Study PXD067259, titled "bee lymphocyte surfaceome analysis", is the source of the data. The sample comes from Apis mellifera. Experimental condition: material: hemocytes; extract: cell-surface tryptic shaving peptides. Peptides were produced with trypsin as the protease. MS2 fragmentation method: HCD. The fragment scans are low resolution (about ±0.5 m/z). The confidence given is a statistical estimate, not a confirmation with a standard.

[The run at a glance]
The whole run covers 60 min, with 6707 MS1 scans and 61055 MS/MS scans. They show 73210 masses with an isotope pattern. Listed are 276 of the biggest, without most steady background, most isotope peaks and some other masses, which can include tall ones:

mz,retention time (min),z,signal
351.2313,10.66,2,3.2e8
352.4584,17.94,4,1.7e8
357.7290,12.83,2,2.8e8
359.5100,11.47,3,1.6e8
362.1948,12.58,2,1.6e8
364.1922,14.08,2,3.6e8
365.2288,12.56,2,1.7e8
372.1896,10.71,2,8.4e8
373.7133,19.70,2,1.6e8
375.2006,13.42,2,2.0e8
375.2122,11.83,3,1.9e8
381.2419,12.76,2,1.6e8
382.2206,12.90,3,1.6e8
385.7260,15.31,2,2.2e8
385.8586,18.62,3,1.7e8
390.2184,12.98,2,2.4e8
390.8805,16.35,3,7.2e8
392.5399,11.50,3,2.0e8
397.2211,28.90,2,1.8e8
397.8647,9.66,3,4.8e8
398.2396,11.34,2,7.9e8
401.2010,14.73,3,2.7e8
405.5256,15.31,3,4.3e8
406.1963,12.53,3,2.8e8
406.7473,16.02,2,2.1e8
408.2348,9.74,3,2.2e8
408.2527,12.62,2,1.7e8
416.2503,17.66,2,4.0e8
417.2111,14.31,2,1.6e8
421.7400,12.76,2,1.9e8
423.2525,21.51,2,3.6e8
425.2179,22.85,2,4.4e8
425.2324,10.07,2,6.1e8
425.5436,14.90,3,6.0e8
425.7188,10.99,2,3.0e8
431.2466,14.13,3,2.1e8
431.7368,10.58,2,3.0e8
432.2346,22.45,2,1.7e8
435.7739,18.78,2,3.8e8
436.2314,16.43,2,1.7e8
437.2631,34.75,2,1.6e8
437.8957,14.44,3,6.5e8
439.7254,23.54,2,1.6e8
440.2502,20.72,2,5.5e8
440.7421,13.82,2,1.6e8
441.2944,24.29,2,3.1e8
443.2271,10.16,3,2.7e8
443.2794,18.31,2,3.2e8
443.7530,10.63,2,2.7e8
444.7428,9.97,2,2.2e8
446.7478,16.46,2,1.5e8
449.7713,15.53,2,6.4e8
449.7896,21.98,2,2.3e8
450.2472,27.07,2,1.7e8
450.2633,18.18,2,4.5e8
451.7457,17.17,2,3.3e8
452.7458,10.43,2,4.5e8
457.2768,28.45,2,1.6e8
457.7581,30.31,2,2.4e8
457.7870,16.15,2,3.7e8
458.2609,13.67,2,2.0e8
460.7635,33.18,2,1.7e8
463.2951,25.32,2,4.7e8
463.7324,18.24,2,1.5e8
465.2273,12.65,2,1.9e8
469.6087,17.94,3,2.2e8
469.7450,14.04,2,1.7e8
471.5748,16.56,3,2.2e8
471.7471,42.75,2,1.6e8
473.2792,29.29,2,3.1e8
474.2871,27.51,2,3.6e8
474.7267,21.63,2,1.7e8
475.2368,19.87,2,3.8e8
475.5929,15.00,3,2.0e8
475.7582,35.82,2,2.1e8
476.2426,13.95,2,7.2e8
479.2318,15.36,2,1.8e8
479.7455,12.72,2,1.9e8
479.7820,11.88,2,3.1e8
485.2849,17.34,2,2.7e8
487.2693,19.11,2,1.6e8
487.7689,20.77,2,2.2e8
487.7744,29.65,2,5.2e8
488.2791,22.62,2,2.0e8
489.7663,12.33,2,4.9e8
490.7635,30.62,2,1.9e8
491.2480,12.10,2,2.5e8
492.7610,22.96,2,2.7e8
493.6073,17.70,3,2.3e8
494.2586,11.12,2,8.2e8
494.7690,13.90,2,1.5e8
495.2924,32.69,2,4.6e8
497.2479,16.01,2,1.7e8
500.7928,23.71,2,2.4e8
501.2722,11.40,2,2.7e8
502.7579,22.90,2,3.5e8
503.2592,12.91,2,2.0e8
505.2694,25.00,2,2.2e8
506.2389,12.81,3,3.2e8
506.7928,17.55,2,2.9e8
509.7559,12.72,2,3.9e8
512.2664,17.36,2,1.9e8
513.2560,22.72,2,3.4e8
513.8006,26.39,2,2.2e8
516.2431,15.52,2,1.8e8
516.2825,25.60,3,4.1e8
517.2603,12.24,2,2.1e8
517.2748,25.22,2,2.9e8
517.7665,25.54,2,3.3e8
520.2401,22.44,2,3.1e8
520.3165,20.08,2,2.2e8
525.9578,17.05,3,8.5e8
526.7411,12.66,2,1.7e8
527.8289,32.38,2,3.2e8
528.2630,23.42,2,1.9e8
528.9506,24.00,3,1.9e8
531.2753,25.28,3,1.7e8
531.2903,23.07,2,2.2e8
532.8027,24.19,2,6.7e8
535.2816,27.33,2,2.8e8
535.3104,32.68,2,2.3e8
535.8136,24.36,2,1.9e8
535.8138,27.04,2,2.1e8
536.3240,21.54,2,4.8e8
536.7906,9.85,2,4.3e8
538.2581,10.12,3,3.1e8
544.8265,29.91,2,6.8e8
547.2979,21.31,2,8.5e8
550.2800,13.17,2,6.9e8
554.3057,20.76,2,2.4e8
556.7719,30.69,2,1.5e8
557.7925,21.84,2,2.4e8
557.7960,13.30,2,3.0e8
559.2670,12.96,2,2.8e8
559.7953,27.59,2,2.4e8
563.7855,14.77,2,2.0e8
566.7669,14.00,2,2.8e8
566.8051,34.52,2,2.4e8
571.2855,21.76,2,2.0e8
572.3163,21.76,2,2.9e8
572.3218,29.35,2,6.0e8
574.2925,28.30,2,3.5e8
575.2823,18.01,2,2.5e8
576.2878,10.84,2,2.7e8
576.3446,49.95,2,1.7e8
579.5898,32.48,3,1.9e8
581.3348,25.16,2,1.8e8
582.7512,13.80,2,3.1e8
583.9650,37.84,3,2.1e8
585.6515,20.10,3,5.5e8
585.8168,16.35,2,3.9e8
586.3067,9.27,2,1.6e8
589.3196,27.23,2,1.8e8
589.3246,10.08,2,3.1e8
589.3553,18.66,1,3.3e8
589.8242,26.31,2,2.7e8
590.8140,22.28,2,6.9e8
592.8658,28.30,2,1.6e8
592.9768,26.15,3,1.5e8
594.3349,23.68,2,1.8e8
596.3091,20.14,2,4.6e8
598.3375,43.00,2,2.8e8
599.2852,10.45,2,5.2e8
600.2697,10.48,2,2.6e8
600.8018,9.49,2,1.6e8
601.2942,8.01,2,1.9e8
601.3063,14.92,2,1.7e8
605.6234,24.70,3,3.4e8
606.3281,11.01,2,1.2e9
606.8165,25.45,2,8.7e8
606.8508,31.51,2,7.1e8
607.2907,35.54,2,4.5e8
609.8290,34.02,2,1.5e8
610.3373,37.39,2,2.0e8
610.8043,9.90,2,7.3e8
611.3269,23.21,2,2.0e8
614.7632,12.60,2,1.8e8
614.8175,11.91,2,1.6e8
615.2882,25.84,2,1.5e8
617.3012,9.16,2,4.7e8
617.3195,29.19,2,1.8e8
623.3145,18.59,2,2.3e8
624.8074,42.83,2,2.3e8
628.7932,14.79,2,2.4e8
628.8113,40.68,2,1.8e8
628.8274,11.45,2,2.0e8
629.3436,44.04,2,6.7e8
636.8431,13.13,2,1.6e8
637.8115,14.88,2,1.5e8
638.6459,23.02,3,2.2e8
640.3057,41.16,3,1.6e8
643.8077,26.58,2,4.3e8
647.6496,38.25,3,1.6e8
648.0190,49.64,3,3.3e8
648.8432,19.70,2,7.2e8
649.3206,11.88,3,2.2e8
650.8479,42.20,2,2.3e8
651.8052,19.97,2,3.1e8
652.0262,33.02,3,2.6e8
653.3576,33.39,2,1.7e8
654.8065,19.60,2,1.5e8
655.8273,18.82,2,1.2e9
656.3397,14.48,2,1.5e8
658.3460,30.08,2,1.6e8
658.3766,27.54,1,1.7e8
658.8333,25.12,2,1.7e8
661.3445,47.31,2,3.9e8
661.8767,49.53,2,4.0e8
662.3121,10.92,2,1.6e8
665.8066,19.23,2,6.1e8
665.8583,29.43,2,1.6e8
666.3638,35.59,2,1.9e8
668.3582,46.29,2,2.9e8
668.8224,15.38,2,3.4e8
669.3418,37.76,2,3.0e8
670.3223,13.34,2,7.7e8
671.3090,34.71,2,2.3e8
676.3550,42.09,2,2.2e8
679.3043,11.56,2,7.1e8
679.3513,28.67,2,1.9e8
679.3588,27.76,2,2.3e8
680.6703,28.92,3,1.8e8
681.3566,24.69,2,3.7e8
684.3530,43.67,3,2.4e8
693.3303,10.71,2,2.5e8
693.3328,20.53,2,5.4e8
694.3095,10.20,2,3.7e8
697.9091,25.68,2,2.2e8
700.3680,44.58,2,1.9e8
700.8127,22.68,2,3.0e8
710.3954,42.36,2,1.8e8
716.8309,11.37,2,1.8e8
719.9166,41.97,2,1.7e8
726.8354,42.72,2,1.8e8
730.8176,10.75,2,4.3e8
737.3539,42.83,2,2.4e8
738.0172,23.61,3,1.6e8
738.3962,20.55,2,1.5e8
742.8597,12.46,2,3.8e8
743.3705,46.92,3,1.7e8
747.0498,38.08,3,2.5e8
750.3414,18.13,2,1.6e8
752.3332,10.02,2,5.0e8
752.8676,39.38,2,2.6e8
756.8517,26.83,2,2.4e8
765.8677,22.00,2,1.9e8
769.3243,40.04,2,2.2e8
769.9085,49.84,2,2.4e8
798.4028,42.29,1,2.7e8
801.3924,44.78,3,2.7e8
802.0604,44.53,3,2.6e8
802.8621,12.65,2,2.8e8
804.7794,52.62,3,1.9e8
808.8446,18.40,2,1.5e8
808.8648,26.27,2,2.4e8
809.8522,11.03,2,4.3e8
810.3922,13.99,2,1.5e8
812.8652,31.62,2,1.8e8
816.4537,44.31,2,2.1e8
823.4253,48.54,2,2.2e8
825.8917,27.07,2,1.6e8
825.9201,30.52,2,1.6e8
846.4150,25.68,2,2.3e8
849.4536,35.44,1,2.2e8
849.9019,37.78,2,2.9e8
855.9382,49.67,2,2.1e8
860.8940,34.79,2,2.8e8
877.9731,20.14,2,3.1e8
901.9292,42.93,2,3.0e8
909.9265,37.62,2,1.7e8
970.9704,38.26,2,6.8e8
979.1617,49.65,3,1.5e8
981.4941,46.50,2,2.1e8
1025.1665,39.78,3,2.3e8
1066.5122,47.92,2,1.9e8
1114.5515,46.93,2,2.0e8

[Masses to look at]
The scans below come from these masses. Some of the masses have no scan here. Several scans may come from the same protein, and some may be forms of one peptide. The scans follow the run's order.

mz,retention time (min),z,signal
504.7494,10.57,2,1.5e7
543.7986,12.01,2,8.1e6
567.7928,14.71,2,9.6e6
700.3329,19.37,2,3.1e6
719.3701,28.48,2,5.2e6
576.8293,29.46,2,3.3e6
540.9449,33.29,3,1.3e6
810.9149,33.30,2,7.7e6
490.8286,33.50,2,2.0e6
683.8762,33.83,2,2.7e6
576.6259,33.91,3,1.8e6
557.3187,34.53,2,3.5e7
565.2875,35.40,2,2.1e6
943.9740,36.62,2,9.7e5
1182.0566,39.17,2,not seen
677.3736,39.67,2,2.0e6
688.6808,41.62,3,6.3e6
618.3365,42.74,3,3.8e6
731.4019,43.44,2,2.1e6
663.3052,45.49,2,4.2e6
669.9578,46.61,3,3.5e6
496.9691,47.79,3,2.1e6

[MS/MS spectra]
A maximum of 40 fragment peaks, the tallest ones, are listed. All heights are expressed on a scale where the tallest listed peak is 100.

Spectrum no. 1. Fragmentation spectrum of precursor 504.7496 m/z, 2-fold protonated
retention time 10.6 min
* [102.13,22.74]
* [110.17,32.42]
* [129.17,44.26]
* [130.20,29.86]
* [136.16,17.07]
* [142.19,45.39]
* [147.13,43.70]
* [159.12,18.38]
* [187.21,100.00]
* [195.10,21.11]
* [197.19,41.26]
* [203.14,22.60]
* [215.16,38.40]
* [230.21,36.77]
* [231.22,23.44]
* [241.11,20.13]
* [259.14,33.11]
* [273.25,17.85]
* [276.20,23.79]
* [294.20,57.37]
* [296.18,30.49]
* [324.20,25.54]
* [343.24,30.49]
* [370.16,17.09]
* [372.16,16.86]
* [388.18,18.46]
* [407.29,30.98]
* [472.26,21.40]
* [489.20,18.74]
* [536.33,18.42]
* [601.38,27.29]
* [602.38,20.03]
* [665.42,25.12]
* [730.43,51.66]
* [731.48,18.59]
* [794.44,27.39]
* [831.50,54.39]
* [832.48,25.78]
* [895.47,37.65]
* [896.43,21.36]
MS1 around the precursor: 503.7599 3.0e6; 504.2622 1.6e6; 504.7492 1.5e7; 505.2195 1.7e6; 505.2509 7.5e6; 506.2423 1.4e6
Fragment matches:
- y(1), 147.13
- y(2), 294.20
- y(3), 407.29
- y(4), 536.33
- y(5), 665.42
- y(6), 794.44
- y(7), 895.47
- b(2), 215.16
- y(1)-H2O, 129.17
- y(2)-H2O, 276.20
- y(5)-H2O++, 324.20
- b(2)-H2O, 197.19
- a(2), 187.21
- y(7) M+1, 896.43
Possible identities: {"ITEEELM[+15.9949]K": "99%"}
From: Omega-conotoxin-like protein 1 (H9KQJ7)

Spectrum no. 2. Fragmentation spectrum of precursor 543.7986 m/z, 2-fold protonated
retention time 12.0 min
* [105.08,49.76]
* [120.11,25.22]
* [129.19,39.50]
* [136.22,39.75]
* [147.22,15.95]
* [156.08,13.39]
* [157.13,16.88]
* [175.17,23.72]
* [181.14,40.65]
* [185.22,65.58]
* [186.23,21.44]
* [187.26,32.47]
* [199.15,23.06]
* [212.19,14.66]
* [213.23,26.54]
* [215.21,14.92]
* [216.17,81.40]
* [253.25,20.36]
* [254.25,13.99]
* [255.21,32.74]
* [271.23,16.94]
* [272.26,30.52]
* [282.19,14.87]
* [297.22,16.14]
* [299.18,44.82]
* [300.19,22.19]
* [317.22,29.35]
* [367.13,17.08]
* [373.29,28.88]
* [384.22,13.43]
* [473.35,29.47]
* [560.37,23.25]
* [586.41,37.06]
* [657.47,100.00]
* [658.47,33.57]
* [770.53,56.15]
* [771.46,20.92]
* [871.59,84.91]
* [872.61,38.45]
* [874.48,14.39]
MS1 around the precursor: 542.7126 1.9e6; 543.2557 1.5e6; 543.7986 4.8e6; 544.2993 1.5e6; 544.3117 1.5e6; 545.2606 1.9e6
Fragment matches:
- y(1), 175.17
- y(2), 272.26
- y(3), 373.29
- y(5), 586.41
- y(6), 657.47
- y(7), 770.53
- y(8), 871.59
- b(2), 216.17
- b(3), 317.22
- y(1)-H2O, 157.13
- y(2)-NH3, 255.21
- b(2)-NH3, 199.15
- b(3)-H2O, 299.18
- a(5), 473.35
- y(6) M+1, 658.47
- y(7) M+1, 771.46
- y(8) M+1, 872.61
Possible identities: {"SQTIANVTPR": "99%"}
From: 28S ribosomal protein S35, mitochondrial (551939, A0A7M7R8T2)

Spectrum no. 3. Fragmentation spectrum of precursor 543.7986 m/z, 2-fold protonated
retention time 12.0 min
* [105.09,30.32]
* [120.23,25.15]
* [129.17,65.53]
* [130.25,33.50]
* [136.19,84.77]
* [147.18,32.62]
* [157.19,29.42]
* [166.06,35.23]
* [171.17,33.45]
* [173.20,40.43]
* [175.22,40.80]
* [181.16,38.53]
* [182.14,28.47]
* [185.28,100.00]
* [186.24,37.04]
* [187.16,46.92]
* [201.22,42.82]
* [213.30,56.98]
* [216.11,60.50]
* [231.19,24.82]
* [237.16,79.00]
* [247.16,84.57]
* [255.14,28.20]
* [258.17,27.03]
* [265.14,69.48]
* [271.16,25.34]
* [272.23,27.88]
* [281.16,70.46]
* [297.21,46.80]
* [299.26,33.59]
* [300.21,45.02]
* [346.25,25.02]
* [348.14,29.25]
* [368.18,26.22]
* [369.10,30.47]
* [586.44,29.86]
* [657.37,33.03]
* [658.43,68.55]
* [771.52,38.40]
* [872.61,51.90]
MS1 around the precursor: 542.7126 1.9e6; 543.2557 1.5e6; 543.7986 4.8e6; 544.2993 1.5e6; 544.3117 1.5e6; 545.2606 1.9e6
The same precursor as scan 2 and at about the same time. The peaks in common include that scan's b(2), y(1), y(2), y(5) and y(6).
Fragment matches:
- y(1), 175.22
- y(2), 272.23
- y(5), 586.44
- y(6), 657.37
- b(2), 216.11
- y(1)-H2O, 157.19
- y(2)-NH3, 255.14
- b(3)-NH3, 300.21
Possible identities: {"SQTIANVTPR": "90%"}
From: 28S ribosomal protein S35, mitochondrial (551939, A0A7M7R8T2)

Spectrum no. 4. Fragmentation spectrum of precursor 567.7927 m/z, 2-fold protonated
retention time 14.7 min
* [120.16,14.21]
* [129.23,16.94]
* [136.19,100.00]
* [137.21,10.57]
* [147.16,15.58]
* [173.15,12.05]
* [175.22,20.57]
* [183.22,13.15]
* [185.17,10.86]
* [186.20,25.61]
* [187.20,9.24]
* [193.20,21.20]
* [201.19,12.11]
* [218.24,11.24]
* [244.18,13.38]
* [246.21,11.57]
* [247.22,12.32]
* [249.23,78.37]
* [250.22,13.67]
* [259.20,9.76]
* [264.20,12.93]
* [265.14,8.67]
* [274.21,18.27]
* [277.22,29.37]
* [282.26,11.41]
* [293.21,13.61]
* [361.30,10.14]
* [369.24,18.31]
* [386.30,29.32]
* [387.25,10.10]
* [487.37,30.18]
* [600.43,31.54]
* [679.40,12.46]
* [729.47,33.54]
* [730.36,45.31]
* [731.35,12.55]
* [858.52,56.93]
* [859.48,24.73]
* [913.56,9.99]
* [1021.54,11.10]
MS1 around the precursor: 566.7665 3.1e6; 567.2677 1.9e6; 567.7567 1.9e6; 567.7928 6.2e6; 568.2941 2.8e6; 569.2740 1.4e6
Fragment matches:
- y(1), 175.22
- y(3), 386.30
- y(4), 487.37
- y(4)++, 244.18
- y(5), 600.43
- y(6), 729.47
- y(7), 858.52
- y(8), 1021.54
- b(2), 277.22
- y(3)-NH3, 369.24
- b(2)-H2O, 259.20
- a(2), 249.23
- Imm-Y, 136.19
- y(3) M+1, 387.25
- y(7) M+1, 859.48
Possible identities: {"LYEEITPNR": "99%"}
From: Prostaglandin E synthase 3 (LOC552470, A0A7M7R8T7)

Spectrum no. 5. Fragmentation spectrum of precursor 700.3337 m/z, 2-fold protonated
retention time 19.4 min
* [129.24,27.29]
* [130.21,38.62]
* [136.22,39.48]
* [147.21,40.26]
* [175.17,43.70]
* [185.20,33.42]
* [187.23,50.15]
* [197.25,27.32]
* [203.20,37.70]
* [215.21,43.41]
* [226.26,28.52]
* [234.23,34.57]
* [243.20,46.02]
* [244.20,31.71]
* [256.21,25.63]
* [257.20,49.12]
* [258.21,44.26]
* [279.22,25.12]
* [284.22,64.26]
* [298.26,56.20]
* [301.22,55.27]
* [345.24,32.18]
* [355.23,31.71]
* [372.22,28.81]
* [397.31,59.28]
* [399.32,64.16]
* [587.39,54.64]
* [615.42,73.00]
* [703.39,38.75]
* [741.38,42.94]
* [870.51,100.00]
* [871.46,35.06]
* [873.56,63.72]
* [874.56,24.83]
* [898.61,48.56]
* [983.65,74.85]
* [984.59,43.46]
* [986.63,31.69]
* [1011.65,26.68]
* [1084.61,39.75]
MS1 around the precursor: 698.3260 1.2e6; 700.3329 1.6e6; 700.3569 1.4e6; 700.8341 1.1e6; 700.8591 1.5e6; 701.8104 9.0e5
Fragment matches:
- y(1), 147.21
- y(2), 234.23
- y(3), 397.31
- y(6), 741.38
- y(7), 870.51
- y(8), 983.65
- y(9), 1084.61
- b(2), 203.20
- y(1)-H2O, 129.24
- b(2)-H2O, 185.20
- b(3)-H2O, 298.26
- b(4)-H2O, 399.32
- a(2), 175.17
- Imm-Y, 136.22
- y(7) M+1, 871.46
- y(8) M+1, 984.59
Possible identities: {"DSLTLETNEYSK": "99%"}
From: Probable 28S rRNA (Cytosine-C(5))-methyltransferase (410262, A0A7M7R4C1)

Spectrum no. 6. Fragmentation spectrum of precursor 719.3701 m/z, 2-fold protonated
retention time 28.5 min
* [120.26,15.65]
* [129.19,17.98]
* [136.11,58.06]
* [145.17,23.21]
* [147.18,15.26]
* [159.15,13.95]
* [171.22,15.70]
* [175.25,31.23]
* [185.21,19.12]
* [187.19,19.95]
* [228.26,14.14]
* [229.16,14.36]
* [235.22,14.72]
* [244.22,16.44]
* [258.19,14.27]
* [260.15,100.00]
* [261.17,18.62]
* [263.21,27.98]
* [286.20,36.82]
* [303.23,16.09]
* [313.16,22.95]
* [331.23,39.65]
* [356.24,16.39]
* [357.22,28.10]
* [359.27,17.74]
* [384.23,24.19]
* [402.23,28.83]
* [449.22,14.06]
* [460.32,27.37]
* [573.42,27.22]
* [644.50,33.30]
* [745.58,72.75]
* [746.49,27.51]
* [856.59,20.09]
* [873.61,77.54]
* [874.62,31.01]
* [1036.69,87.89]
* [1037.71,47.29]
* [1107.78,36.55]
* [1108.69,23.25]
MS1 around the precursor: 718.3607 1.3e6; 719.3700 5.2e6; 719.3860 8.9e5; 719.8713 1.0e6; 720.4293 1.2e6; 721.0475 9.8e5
Fragment matches:
- y(1), 175.25
- y(3), 359.27
- y(4), 460.32
- y(5), 573.42
- y(6), 644.50
- y(7), 745.58
- y(8), 873.61
- y(9), 1036.69
- y(10), 1107.78
- b(2), 145.17
- b(3), 260.15
- b(4), 331.23
- b(5), 402.23
- y(2)-H2O, 228.26
- y(2)-NH3, 229.16
- y(8)-NH3, 856.59
- b(4)-H2O, 313.16
- b(5)-H2O, 384.23
- a(4), 303.23
- Imm-Y, 136.11
- y(7) M+1, 746.49
- y(8) M+1, 874.62
- y(9) M+1, 1037.71
- y(10) M+1, 1108.69
Possible identities: {"SGDAAYQTALTIAR": "99%"}
From: Methylglutaconyl-CoA hydratase, mitochondrial (409494, A0A7M7R3E0)

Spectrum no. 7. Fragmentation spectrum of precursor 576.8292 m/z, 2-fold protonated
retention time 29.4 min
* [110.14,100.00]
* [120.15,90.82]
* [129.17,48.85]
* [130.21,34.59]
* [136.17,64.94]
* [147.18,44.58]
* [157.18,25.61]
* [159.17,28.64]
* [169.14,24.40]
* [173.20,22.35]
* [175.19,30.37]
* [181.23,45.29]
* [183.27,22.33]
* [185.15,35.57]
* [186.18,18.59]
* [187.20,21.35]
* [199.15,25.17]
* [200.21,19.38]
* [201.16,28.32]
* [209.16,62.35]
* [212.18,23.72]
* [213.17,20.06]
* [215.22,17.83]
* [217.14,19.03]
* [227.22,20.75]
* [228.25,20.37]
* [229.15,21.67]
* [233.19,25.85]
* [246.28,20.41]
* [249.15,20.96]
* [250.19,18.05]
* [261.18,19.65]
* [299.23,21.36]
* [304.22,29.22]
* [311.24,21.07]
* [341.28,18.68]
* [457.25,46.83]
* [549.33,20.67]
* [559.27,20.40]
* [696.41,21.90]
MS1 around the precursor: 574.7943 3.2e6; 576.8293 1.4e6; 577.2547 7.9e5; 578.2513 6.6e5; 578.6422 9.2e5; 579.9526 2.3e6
Fragment matches:
- y(1), 147.18
- y(2), 246.28
- y(4), 457.25
- b(2), 209.16
- b(5), 549.33
- b(6), 696.41
- y(1)-H2O, 129.17
- y(2)-NH3, 229.15
- b(3)-H2O, 304.22
- a(2), 181.23
- Imm-F, 120.15
Possible identities: {"HALLNFPNVK": "99%"}
From: Probable 28S rRNA (Cytosine-C(5))-methyltransferase (410262, A0A7M7R4C1)

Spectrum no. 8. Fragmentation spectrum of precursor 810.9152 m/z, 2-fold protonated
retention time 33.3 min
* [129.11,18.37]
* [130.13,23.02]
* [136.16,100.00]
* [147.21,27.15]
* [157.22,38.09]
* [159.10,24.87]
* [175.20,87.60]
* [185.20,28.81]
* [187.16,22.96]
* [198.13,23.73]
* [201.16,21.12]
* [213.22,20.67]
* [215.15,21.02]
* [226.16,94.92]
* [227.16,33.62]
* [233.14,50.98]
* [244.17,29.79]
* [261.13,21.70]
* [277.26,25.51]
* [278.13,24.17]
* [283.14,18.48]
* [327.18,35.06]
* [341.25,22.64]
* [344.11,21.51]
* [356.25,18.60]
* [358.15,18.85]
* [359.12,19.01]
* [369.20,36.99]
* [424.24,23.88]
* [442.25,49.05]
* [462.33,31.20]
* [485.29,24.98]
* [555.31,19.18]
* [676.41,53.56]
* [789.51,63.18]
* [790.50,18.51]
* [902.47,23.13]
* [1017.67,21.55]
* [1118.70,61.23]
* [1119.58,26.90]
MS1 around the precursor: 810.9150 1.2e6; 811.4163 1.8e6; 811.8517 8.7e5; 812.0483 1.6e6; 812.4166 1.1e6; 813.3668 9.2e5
Fragment matches:
- y(1), 175.20
- y(4), 462.33
- y(6), 676.41
- y(7), 789.51
- y(8), 902.47
- y(9), 1017.67
- y(10), 1118.70
- b(2), 278.13
- y(1)-H2O, 157.22
- b(2)-NH3, 261.13
- b(3)-NH3, 358.15
- b(4)-H2O, 485.29
- y(7) M+1, 790.50
- y(10) M+1, 1119.58
Possible identities: {"YNPQTDIITITADR": "99%"}
From: 28S ribosomal protein S35, mitochondrial (551939, A0A7M7R8T2)

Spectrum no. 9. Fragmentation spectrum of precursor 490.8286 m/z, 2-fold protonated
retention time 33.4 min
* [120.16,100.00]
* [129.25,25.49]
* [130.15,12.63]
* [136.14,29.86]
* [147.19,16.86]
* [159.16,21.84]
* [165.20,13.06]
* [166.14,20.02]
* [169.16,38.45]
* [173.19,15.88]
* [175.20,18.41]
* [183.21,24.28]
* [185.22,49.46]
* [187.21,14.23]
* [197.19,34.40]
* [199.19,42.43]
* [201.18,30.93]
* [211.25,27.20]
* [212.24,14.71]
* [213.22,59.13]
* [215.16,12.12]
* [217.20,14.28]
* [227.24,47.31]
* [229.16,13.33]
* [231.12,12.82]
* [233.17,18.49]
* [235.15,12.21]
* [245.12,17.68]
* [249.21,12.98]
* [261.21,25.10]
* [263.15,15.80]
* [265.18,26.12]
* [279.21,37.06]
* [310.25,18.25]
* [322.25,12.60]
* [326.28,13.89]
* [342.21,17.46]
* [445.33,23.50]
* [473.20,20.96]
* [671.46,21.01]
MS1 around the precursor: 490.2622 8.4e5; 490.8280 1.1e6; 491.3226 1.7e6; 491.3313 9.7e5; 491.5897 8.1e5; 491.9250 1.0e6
Fragment matches:
- y(1), 147.19
- y(2), 261.21
- y(4), 445.33
- y(6), 671.46
- b(2), 211.25
- b(3), 310.25
- a(2), 183.21
Possible identities: {"IPVLIIANK": "99%"}
From: Mitochondrial Rho GTPase (LOC725244, A0A7M7MQM0)

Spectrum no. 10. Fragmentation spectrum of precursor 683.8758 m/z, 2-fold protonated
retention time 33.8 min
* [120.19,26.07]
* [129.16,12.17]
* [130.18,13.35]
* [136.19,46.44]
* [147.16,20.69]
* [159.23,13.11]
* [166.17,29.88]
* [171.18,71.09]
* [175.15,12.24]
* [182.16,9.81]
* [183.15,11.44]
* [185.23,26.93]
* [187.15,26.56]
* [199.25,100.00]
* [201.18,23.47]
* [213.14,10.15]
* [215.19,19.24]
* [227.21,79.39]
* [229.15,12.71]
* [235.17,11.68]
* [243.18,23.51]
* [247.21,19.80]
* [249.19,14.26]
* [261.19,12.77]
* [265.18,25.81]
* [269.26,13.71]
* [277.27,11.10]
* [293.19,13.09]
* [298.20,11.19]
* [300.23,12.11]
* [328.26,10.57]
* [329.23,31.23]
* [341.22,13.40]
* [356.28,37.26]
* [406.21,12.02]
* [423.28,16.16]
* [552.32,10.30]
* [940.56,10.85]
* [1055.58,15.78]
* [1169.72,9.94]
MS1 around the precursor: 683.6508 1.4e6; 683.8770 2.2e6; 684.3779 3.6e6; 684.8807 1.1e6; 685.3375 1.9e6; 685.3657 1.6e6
Fragment matches:
- y(1), 147.16
- y(3), 423.28
- y(4), 552.32
- y(8), 940.56
- y(9), 1055.58
- b(2), 199.25
- y(1)-H2O, 129.16
- y(1)-NH3, 130.18
- y(2)-NH3, 243.18
- y(3)-NH3, 406.21
- a(2), 171.18
- Imm-Y, 136.19
Possible identities: {"VVIDSTSLEYIK": "99%"}
From: Iron-sulfur cluster assembly 2 homolog, mitochondrial (724467, A0A7M7FY20)

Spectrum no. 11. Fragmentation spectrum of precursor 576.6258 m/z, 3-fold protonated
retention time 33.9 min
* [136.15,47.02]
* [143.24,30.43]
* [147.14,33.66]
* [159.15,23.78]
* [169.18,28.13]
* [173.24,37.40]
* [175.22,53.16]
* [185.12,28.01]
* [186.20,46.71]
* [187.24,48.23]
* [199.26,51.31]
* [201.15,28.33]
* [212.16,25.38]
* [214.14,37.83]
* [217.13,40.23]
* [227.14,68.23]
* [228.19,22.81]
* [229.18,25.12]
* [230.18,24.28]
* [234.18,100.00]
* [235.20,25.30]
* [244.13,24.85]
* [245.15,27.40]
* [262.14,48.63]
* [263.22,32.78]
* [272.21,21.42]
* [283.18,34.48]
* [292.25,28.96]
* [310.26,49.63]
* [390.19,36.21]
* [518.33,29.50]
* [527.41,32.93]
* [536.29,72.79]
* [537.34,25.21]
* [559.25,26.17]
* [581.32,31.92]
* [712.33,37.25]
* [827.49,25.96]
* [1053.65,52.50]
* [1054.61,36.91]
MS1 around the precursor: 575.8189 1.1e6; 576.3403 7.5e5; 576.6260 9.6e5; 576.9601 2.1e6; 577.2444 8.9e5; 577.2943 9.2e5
Fragment matches:
- y(1), 147.14
- y(2), 310.26
- y(4), 536.29
- y(6), 827.49
- y(8), 1053.65
- y(8)++, 527.41
- b(2), 262.14
- y(2)-H2O, 292.25
- b(2)-H2O, 244.13
- b(2)-NH3, 245.15
- a(2), 234.18
- y(4)-H2O or y(8)-H2O++, 518.33
- Imm-Y, 136.15
- y(4) M+1, 537.34
- y(8) M+1, 1054.61
Possible identities: {"NFNVSLPEYKPEYK": "90%"}
From: Probable 28S rRNA (Cytosine-C(5))-methyltransferase (410262, A0A7M7R4C1)

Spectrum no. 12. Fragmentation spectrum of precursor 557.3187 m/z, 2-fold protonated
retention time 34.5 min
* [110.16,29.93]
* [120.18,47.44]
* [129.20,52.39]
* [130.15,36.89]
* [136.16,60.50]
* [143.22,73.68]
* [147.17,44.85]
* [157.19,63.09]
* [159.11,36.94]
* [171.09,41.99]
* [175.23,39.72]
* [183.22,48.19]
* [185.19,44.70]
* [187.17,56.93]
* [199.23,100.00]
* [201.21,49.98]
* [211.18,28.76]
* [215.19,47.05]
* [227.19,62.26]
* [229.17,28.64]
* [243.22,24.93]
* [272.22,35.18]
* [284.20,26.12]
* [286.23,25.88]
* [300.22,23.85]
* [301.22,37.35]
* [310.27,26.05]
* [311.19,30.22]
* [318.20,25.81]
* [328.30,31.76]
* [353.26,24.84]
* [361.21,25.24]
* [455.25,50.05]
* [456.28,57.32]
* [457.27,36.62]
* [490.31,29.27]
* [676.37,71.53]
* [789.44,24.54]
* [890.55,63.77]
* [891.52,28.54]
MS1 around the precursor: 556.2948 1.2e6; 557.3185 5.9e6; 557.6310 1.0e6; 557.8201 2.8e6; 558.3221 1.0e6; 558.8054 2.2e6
Fragment matches:
- y(1), 147.17
- y(3), 301.22
- y(5), 455.25
- b(2), 171.09
- b(3), 286.23
- y(1)-H2O, 129.20
- y(3)-NH3, 284.20
- a(2), 143.22
- Imm-F, 120.18
Possible identities: {"AVDFIIPGPGK": "85%"}
From: Isocitrate dehydrogenase [NADP] (LOC551276, A0A7M7R7E3)

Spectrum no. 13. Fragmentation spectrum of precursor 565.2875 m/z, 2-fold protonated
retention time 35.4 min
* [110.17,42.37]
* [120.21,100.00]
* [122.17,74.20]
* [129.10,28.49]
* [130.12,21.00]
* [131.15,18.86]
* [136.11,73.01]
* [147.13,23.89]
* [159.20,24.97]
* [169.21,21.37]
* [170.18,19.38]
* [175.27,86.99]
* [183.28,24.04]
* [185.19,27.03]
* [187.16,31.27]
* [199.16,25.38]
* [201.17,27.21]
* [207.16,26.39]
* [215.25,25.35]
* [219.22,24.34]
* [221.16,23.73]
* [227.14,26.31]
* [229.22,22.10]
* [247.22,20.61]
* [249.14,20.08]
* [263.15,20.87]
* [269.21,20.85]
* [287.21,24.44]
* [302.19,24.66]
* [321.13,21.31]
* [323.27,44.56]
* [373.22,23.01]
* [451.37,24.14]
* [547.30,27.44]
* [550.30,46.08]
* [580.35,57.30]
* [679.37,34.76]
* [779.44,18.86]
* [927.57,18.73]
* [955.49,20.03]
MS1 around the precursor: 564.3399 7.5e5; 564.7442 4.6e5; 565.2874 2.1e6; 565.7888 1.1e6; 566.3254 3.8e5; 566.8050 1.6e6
Fragment matches:
- y(1), 175.27
- y(3), 451.37
- y(4), 550.30
- b(2), 263.15
- b(5), 580.35
- b(6), 679.37
- b(8), 955.49
- y(2)-NH3, 287.21
- Imm-F, 120.21
Possible identities: {"DFFVAVFER": "90%"}
From: Probable 28S rRNA (Cytosine-C(5))-methyltransferase (410262, A0A7M7R4C1)

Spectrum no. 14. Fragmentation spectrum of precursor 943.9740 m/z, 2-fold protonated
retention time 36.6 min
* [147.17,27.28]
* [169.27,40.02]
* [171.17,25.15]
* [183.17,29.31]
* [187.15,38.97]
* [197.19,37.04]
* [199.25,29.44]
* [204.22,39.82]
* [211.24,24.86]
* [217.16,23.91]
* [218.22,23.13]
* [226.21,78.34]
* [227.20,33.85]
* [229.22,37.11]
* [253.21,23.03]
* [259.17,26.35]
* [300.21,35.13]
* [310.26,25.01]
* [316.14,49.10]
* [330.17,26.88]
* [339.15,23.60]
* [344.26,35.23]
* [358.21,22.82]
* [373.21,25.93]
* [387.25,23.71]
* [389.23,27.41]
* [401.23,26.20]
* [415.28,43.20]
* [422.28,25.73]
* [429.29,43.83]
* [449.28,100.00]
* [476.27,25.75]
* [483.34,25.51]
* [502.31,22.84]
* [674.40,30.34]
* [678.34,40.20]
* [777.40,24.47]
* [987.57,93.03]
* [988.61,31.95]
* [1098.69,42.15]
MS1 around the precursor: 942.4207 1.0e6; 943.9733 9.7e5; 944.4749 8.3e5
Fragment matches:
- y(1), 147.17
- y(2), 218.22
- y(4), 476.27
- y(6), 678.34
- y(7), 777.40
- y(9), 987.57
- b(2), 171.17
- b(3), 300.21
- b(4), 429.29
- y(3)-NH3, 330.17
- a(4), 401.23
- y(9) M+1, 988.61
Possible identities: {"IGEEVMIQPIVSDEEAK": "99%"}
From: 1-Cys peroxiredoxin (411852, A0A7M7R5T2)

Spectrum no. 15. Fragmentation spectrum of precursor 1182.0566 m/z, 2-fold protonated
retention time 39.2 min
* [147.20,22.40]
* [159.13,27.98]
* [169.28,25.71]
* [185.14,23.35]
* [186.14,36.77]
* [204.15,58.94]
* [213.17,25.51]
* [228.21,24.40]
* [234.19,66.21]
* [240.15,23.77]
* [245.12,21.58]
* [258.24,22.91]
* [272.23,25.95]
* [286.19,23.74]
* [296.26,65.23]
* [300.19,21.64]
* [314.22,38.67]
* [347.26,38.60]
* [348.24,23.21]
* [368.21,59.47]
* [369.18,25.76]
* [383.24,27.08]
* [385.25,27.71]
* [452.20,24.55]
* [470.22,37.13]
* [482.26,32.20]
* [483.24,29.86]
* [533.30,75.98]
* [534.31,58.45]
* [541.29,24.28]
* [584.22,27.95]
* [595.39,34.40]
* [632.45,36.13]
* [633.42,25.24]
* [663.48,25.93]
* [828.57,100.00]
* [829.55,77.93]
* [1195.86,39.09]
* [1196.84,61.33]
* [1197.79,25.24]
Fragment matches:
- y(1), 147.20
- y(2), 234.19
- y(3), 347.26
- y(4), 533.30
- y(5), 632.45
- y(7), 828.57
- y(11), 1195.86
- b(2)-H2O, 213.17
- b(3)-H2O, 314.22
- Imm-W, 159.13
Possible identities: {"ETTSSADEMTDPAAQPVVWISK": "90%"}
From: polo kinase (413261, A0A7M7IQ03)

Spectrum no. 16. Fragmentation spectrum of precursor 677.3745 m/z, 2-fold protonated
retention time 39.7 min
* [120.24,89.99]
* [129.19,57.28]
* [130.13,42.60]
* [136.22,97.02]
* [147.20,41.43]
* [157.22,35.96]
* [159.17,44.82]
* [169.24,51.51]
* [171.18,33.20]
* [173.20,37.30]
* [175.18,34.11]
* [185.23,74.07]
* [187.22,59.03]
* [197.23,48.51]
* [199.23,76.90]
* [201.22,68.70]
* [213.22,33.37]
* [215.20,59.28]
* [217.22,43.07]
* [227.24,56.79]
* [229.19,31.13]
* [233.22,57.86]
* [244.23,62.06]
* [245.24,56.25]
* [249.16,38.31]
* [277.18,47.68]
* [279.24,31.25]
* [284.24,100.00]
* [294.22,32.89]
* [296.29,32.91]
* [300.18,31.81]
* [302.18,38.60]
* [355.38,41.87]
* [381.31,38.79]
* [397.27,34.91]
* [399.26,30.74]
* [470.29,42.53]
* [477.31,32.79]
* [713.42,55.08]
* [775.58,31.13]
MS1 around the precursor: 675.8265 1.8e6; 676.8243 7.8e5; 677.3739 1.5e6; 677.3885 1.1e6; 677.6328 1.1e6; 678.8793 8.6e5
Fragment matches:
- y(1), 147.20
- y(2), 244.23
- y(6), 713.42
- y(1)-H2O, 129.19
- a(2), 217.22
Possible identities: {"FPVLALPNEEPK": "90%"}
From: RNA helicase (550940, A0A7M7R721)

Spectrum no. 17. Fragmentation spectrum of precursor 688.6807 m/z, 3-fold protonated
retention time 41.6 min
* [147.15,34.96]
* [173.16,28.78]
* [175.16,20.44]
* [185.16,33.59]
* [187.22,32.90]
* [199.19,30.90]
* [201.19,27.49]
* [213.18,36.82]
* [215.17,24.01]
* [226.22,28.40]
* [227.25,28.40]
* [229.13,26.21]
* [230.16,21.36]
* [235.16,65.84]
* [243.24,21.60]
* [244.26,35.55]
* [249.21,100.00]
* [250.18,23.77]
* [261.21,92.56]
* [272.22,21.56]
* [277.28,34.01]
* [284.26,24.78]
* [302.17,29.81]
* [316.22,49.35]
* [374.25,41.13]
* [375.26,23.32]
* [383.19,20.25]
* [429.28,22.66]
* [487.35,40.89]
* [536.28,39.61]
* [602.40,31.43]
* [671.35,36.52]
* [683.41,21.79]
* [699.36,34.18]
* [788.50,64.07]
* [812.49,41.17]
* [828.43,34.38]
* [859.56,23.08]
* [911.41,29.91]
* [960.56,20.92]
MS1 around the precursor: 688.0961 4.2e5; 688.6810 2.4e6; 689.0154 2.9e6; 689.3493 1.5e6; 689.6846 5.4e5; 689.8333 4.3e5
Fragment matches:
- y(1), 147.15
- y(2), 261.21
- y(4), 487.35
- y(5), 602.40
- y(7), 788.50
- y(8), 859.56
- y(9), 960.56
- b(2), 277.28
- b(6), 683.41
- b(7), 812.49
- y(2)-H2O, 243.24
- a(2), 249.21
- y(3) or b(3), 374.25
Possible identities: {"YIPHATEYETAVSDLINK": "99%"}
From: 28S ribosomal protein S35, mitochondrial (551939, A0A7M7R8T2)

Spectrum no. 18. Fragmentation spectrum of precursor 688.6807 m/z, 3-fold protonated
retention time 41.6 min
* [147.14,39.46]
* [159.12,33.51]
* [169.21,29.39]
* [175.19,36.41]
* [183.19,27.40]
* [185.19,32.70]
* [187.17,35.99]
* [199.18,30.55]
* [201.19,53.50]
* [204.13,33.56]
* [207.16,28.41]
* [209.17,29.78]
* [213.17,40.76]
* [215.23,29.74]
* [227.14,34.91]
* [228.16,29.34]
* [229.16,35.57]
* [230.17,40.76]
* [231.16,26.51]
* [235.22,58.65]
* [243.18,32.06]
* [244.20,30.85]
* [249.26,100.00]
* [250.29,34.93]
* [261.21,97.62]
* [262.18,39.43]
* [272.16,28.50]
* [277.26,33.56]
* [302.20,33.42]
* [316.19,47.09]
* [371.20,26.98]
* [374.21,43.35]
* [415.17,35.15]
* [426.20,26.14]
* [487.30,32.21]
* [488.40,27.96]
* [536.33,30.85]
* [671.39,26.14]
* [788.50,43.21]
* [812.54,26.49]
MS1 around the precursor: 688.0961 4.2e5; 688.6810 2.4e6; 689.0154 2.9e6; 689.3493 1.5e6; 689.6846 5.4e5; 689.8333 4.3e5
Same precursor as scan 17 and at about the same time. Recurring here: that scan's b(2), b(7), y(1), y(2), y(4) and y(7).
Fragment matches:
- y(1), 147.14
- y(2), 261.21
- y(4), 487.30
- y(7), 788.50
- b(2), 277.26
- b(7), 812.54
- y(2)-H2O, 243.18
- y(6)-H2O, 671.39
- a(2), 249.26
- b(3) or y(3), 374.21
Possible identities: {"YIPHATEYETAVSDLINK": "99%"}
From: 28S ribosomal protein S35, mitochondrial (551939, A0A7M7R8T2)

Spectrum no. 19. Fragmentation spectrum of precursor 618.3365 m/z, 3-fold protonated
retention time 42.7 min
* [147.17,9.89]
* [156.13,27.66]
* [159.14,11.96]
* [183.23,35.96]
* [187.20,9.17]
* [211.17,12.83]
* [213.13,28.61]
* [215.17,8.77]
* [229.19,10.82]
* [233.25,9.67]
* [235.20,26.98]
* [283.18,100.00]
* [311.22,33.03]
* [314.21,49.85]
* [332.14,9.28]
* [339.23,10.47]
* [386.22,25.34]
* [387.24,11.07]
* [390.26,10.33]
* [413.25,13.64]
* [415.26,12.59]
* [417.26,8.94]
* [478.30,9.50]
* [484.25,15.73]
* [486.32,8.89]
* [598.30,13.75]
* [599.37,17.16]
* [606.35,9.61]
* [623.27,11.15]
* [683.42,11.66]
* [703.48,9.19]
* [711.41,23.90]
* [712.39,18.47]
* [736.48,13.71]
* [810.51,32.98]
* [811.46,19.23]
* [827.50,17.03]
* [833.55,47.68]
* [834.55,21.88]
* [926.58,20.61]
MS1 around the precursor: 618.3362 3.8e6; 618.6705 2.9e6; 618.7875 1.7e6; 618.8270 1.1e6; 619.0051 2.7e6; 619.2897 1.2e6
Fragment matches:
- y(1), 147.17
- y(5), 623.27
- y(6), 736.48
- y(7), 833.55
- y(7)++, 417.26
- b(3), 386.22
- b(5), 598.30
- b(6), 711.41
- b(7), 810.51
- y(4)-NH3, 478.30
- y(5)-NH3, 606.35
- a(6), 683.42
- b(7) M+1, 811.46
- y(7) M+1, 834.55
Possible identities: {"TFHPDIVPLPLQQGYK": "99%"}
From: 28S ribosomal protein S35, mitochondrial (551939, A0A7M7R8T2)

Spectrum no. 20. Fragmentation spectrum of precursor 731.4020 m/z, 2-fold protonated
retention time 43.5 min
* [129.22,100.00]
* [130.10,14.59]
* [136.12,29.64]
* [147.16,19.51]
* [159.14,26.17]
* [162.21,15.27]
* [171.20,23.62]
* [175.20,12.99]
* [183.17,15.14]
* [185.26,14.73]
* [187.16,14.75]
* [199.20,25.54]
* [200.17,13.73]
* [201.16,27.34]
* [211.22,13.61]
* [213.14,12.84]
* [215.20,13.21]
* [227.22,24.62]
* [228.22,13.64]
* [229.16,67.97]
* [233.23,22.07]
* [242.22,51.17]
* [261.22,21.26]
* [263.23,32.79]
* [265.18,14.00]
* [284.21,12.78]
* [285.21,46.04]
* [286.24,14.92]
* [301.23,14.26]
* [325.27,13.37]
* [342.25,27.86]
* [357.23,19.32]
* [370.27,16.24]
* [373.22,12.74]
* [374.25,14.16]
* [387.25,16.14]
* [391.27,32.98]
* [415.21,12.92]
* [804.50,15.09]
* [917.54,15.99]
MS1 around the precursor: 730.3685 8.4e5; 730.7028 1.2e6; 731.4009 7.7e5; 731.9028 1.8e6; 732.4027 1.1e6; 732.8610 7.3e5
Fragment matches:
- y(1), 147.16
- y(3), 374.25
- y(7), 804.50
- y(8), 917.54
- b(2), 171.20
- b(3), 285.21
- y(1)-H2O, 129.22
- y(2)-NH3, 229.16
- y(3)-NH3, 357.23
- a(4), 370.27
Possible identities: {"LGNLFLSDDLQVK": "90%"}
From: polo kinase (413261, A0A7M7IQ03)

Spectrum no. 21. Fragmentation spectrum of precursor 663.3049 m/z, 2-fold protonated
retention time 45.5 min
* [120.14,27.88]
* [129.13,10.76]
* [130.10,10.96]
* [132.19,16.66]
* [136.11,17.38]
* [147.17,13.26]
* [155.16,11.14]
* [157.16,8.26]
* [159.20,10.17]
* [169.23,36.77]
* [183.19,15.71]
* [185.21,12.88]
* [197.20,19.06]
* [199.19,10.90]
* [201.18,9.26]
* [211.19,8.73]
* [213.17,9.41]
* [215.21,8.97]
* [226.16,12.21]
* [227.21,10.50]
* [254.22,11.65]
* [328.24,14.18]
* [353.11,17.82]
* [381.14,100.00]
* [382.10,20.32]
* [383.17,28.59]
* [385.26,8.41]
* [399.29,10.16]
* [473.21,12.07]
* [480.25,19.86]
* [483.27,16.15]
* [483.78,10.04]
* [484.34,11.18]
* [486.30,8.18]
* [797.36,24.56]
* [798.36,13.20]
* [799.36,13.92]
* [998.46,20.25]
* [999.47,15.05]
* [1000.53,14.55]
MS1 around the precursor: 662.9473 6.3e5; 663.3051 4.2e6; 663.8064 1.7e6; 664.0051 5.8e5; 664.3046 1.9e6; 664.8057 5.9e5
Fragment matches: none
Possible identities: unassigned

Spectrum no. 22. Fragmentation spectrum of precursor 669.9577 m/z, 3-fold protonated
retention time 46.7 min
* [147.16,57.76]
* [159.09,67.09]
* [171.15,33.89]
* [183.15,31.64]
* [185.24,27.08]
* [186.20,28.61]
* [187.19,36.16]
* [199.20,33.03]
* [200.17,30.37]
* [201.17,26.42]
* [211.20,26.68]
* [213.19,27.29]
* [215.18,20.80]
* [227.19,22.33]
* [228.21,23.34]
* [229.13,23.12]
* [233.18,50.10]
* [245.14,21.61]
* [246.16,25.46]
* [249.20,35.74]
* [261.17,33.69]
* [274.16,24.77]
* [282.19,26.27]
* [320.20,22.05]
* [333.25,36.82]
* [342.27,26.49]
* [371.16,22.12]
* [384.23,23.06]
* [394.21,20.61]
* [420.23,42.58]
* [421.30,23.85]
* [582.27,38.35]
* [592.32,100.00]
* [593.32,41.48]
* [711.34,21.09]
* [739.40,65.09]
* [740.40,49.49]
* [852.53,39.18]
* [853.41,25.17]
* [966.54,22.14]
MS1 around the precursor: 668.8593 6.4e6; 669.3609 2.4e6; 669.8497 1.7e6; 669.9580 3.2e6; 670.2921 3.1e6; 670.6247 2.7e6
Fragment matches: none
Possible identities: unknown

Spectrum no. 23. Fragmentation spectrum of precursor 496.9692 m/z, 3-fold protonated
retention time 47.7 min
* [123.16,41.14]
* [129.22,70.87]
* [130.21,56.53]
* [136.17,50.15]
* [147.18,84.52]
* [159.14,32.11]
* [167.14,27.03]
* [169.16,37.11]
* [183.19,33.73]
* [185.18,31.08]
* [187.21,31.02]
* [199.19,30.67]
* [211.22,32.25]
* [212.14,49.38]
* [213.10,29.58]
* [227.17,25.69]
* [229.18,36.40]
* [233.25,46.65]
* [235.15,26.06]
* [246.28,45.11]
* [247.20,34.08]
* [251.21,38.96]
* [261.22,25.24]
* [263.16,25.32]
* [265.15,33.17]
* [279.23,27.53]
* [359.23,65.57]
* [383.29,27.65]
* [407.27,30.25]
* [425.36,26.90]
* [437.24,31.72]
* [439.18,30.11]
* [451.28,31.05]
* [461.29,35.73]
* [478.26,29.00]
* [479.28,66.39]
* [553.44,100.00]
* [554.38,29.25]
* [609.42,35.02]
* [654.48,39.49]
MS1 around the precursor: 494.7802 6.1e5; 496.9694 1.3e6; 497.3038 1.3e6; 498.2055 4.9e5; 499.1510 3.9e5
Fragment matches:
- y(1), 147.18
- y(2), 246.28
- y(3), 359.23
- y(5), 553.44
- y(6), 654.48
- b(2), 211.22
- a(2), 183.19
- y(10)-H2O+++ or y(10)-NH3+++, 383.29
- y(5) M+1, 554.38
Possible identities: {"IPNFLHLTPPIVK": "99%"}
From: 28S ribosomal protein S35, mitochondrial (551939, A0A7M7R8T2)

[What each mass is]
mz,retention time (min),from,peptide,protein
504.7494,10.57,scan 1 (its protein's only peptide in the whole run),ITEEELM[+15.9949]K,Omega-conotoxin-like protein 1 (H9KQJ7) (rests on one peptide)
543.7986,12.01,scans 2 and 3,SQTIANVTPR,"28S ribosomal protein S35, mitochondrial (A0A7M7R8T2)"
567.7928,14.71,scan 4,LYEEITPNR,Prostaglandin E synthase 3 (A0A7M7R8T7)
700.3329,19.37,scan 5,DSLTLETNEYSK,Probable 28S rRNA (Cytosine-C(5))-methyltransferase (A0A7M7R4C1)
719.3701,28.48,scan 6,SGDAAYQTALTIAR,"Methylglutaconyl-CoA hydratase, mitochondrial (A0A7M7R3E0)"
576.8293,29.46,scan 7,HALLNFPNVK,Probable 28S rRNA (Cytosine-C(5))-methyltransferase (A0A7M7R4C1)
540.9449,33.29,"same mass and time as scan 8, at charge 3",YNPQTDIITITADR,"28S ribosomal protein S35, mitochondrial (A0A7M7R8T2)"
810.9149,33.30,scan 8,YNPQTDIITITADR,"28S ribosomal protein S35, mitochondrial (A0A7M7R8T2)"
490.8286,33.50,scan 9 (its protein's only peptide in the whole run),IPVLIIANK,Mitochondrial Rho GTPase (A0A7M7MQM0) (rests on one peptide)
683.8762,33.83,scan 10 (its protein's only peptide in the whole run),VVIDSTSLEYIK,"Iron-sulfur cluster assembly 2 homolog, mitochondrial (A0A7M7FY20) (rests on one peptide)"
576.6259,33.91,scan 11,NFNVSLPEYKPEYK,Probable 28S rRNA (Cytosine-C(5))-methyltransferase (A0A7M7R4C1)
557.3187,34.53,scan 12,AVDFIIPGPGK,Isocitrate dehydrogenase [NADP] (A0A7M7R7E3)
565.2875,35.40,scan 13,DFFVAVFER,Probable 28S rRNA (Cytosine-C(5))-methyltransferase (A0A7M7R4C1)
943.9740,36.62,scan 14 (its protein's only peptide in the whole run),IGEEVMIQPIVSDEEAK,1-Cys peroxiredoxin (A0A7M7R5T2) (rests on one peptide)
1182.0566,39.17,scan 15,ETTSSADEMTDPAAQPVVWISK,polo kinase (A0A7M7IQ03)
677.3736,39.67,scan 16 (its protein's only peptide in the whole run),FPVLALPNEEPK,RNA helicase (A0A7M7R721) (rests on one peptide)
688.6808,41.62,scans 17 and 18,YIPHATEYETAVSDLINK,"28S ribosomal protein S35, mitochondrial (A0A7M7R8T2)"
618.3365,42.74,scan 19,TFHPDIVPLPLQQGYK,"28S ribosomal protein S35, mitochondrial (A0A7M7R8T2)"
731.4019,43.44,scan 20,LGNLFLSDDLQVK,polo kinase (A0A7M7IQ03)
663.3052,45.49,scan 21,unassigned,-
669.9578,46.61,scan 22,unassigned,-
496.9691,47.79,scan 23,IPNFLHLTPPIVK,"28S ribosomal protein S35, mitochondrial (A0A7M7R8T2)"

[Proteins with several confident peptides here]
- Scans 2, 3, 8, 17, 18, 19 and 23: 5 peptides of 28S ribosomal protein S35, mitochondrial (551939, A0A7M7R8T2). These scans cover residues 48-57, 75-90, 108-120, 198-211 and 279-296 of its 323 residues.
- Scans 5, 7, 11 and 13: 4 peptides of Probable 28S rRNA (Cytosine-C(5))-methyltransferase (410262, A0A7M7R4C1). These scans cover residues 289-300, 345-354 and 422-444 of its 607 residues.
- Scans 15 and 20: 2 peptides of polo kinase (413261, A0A7M7IQ03). These scans cover residues 149-161 and 371-392 of its 575 residues.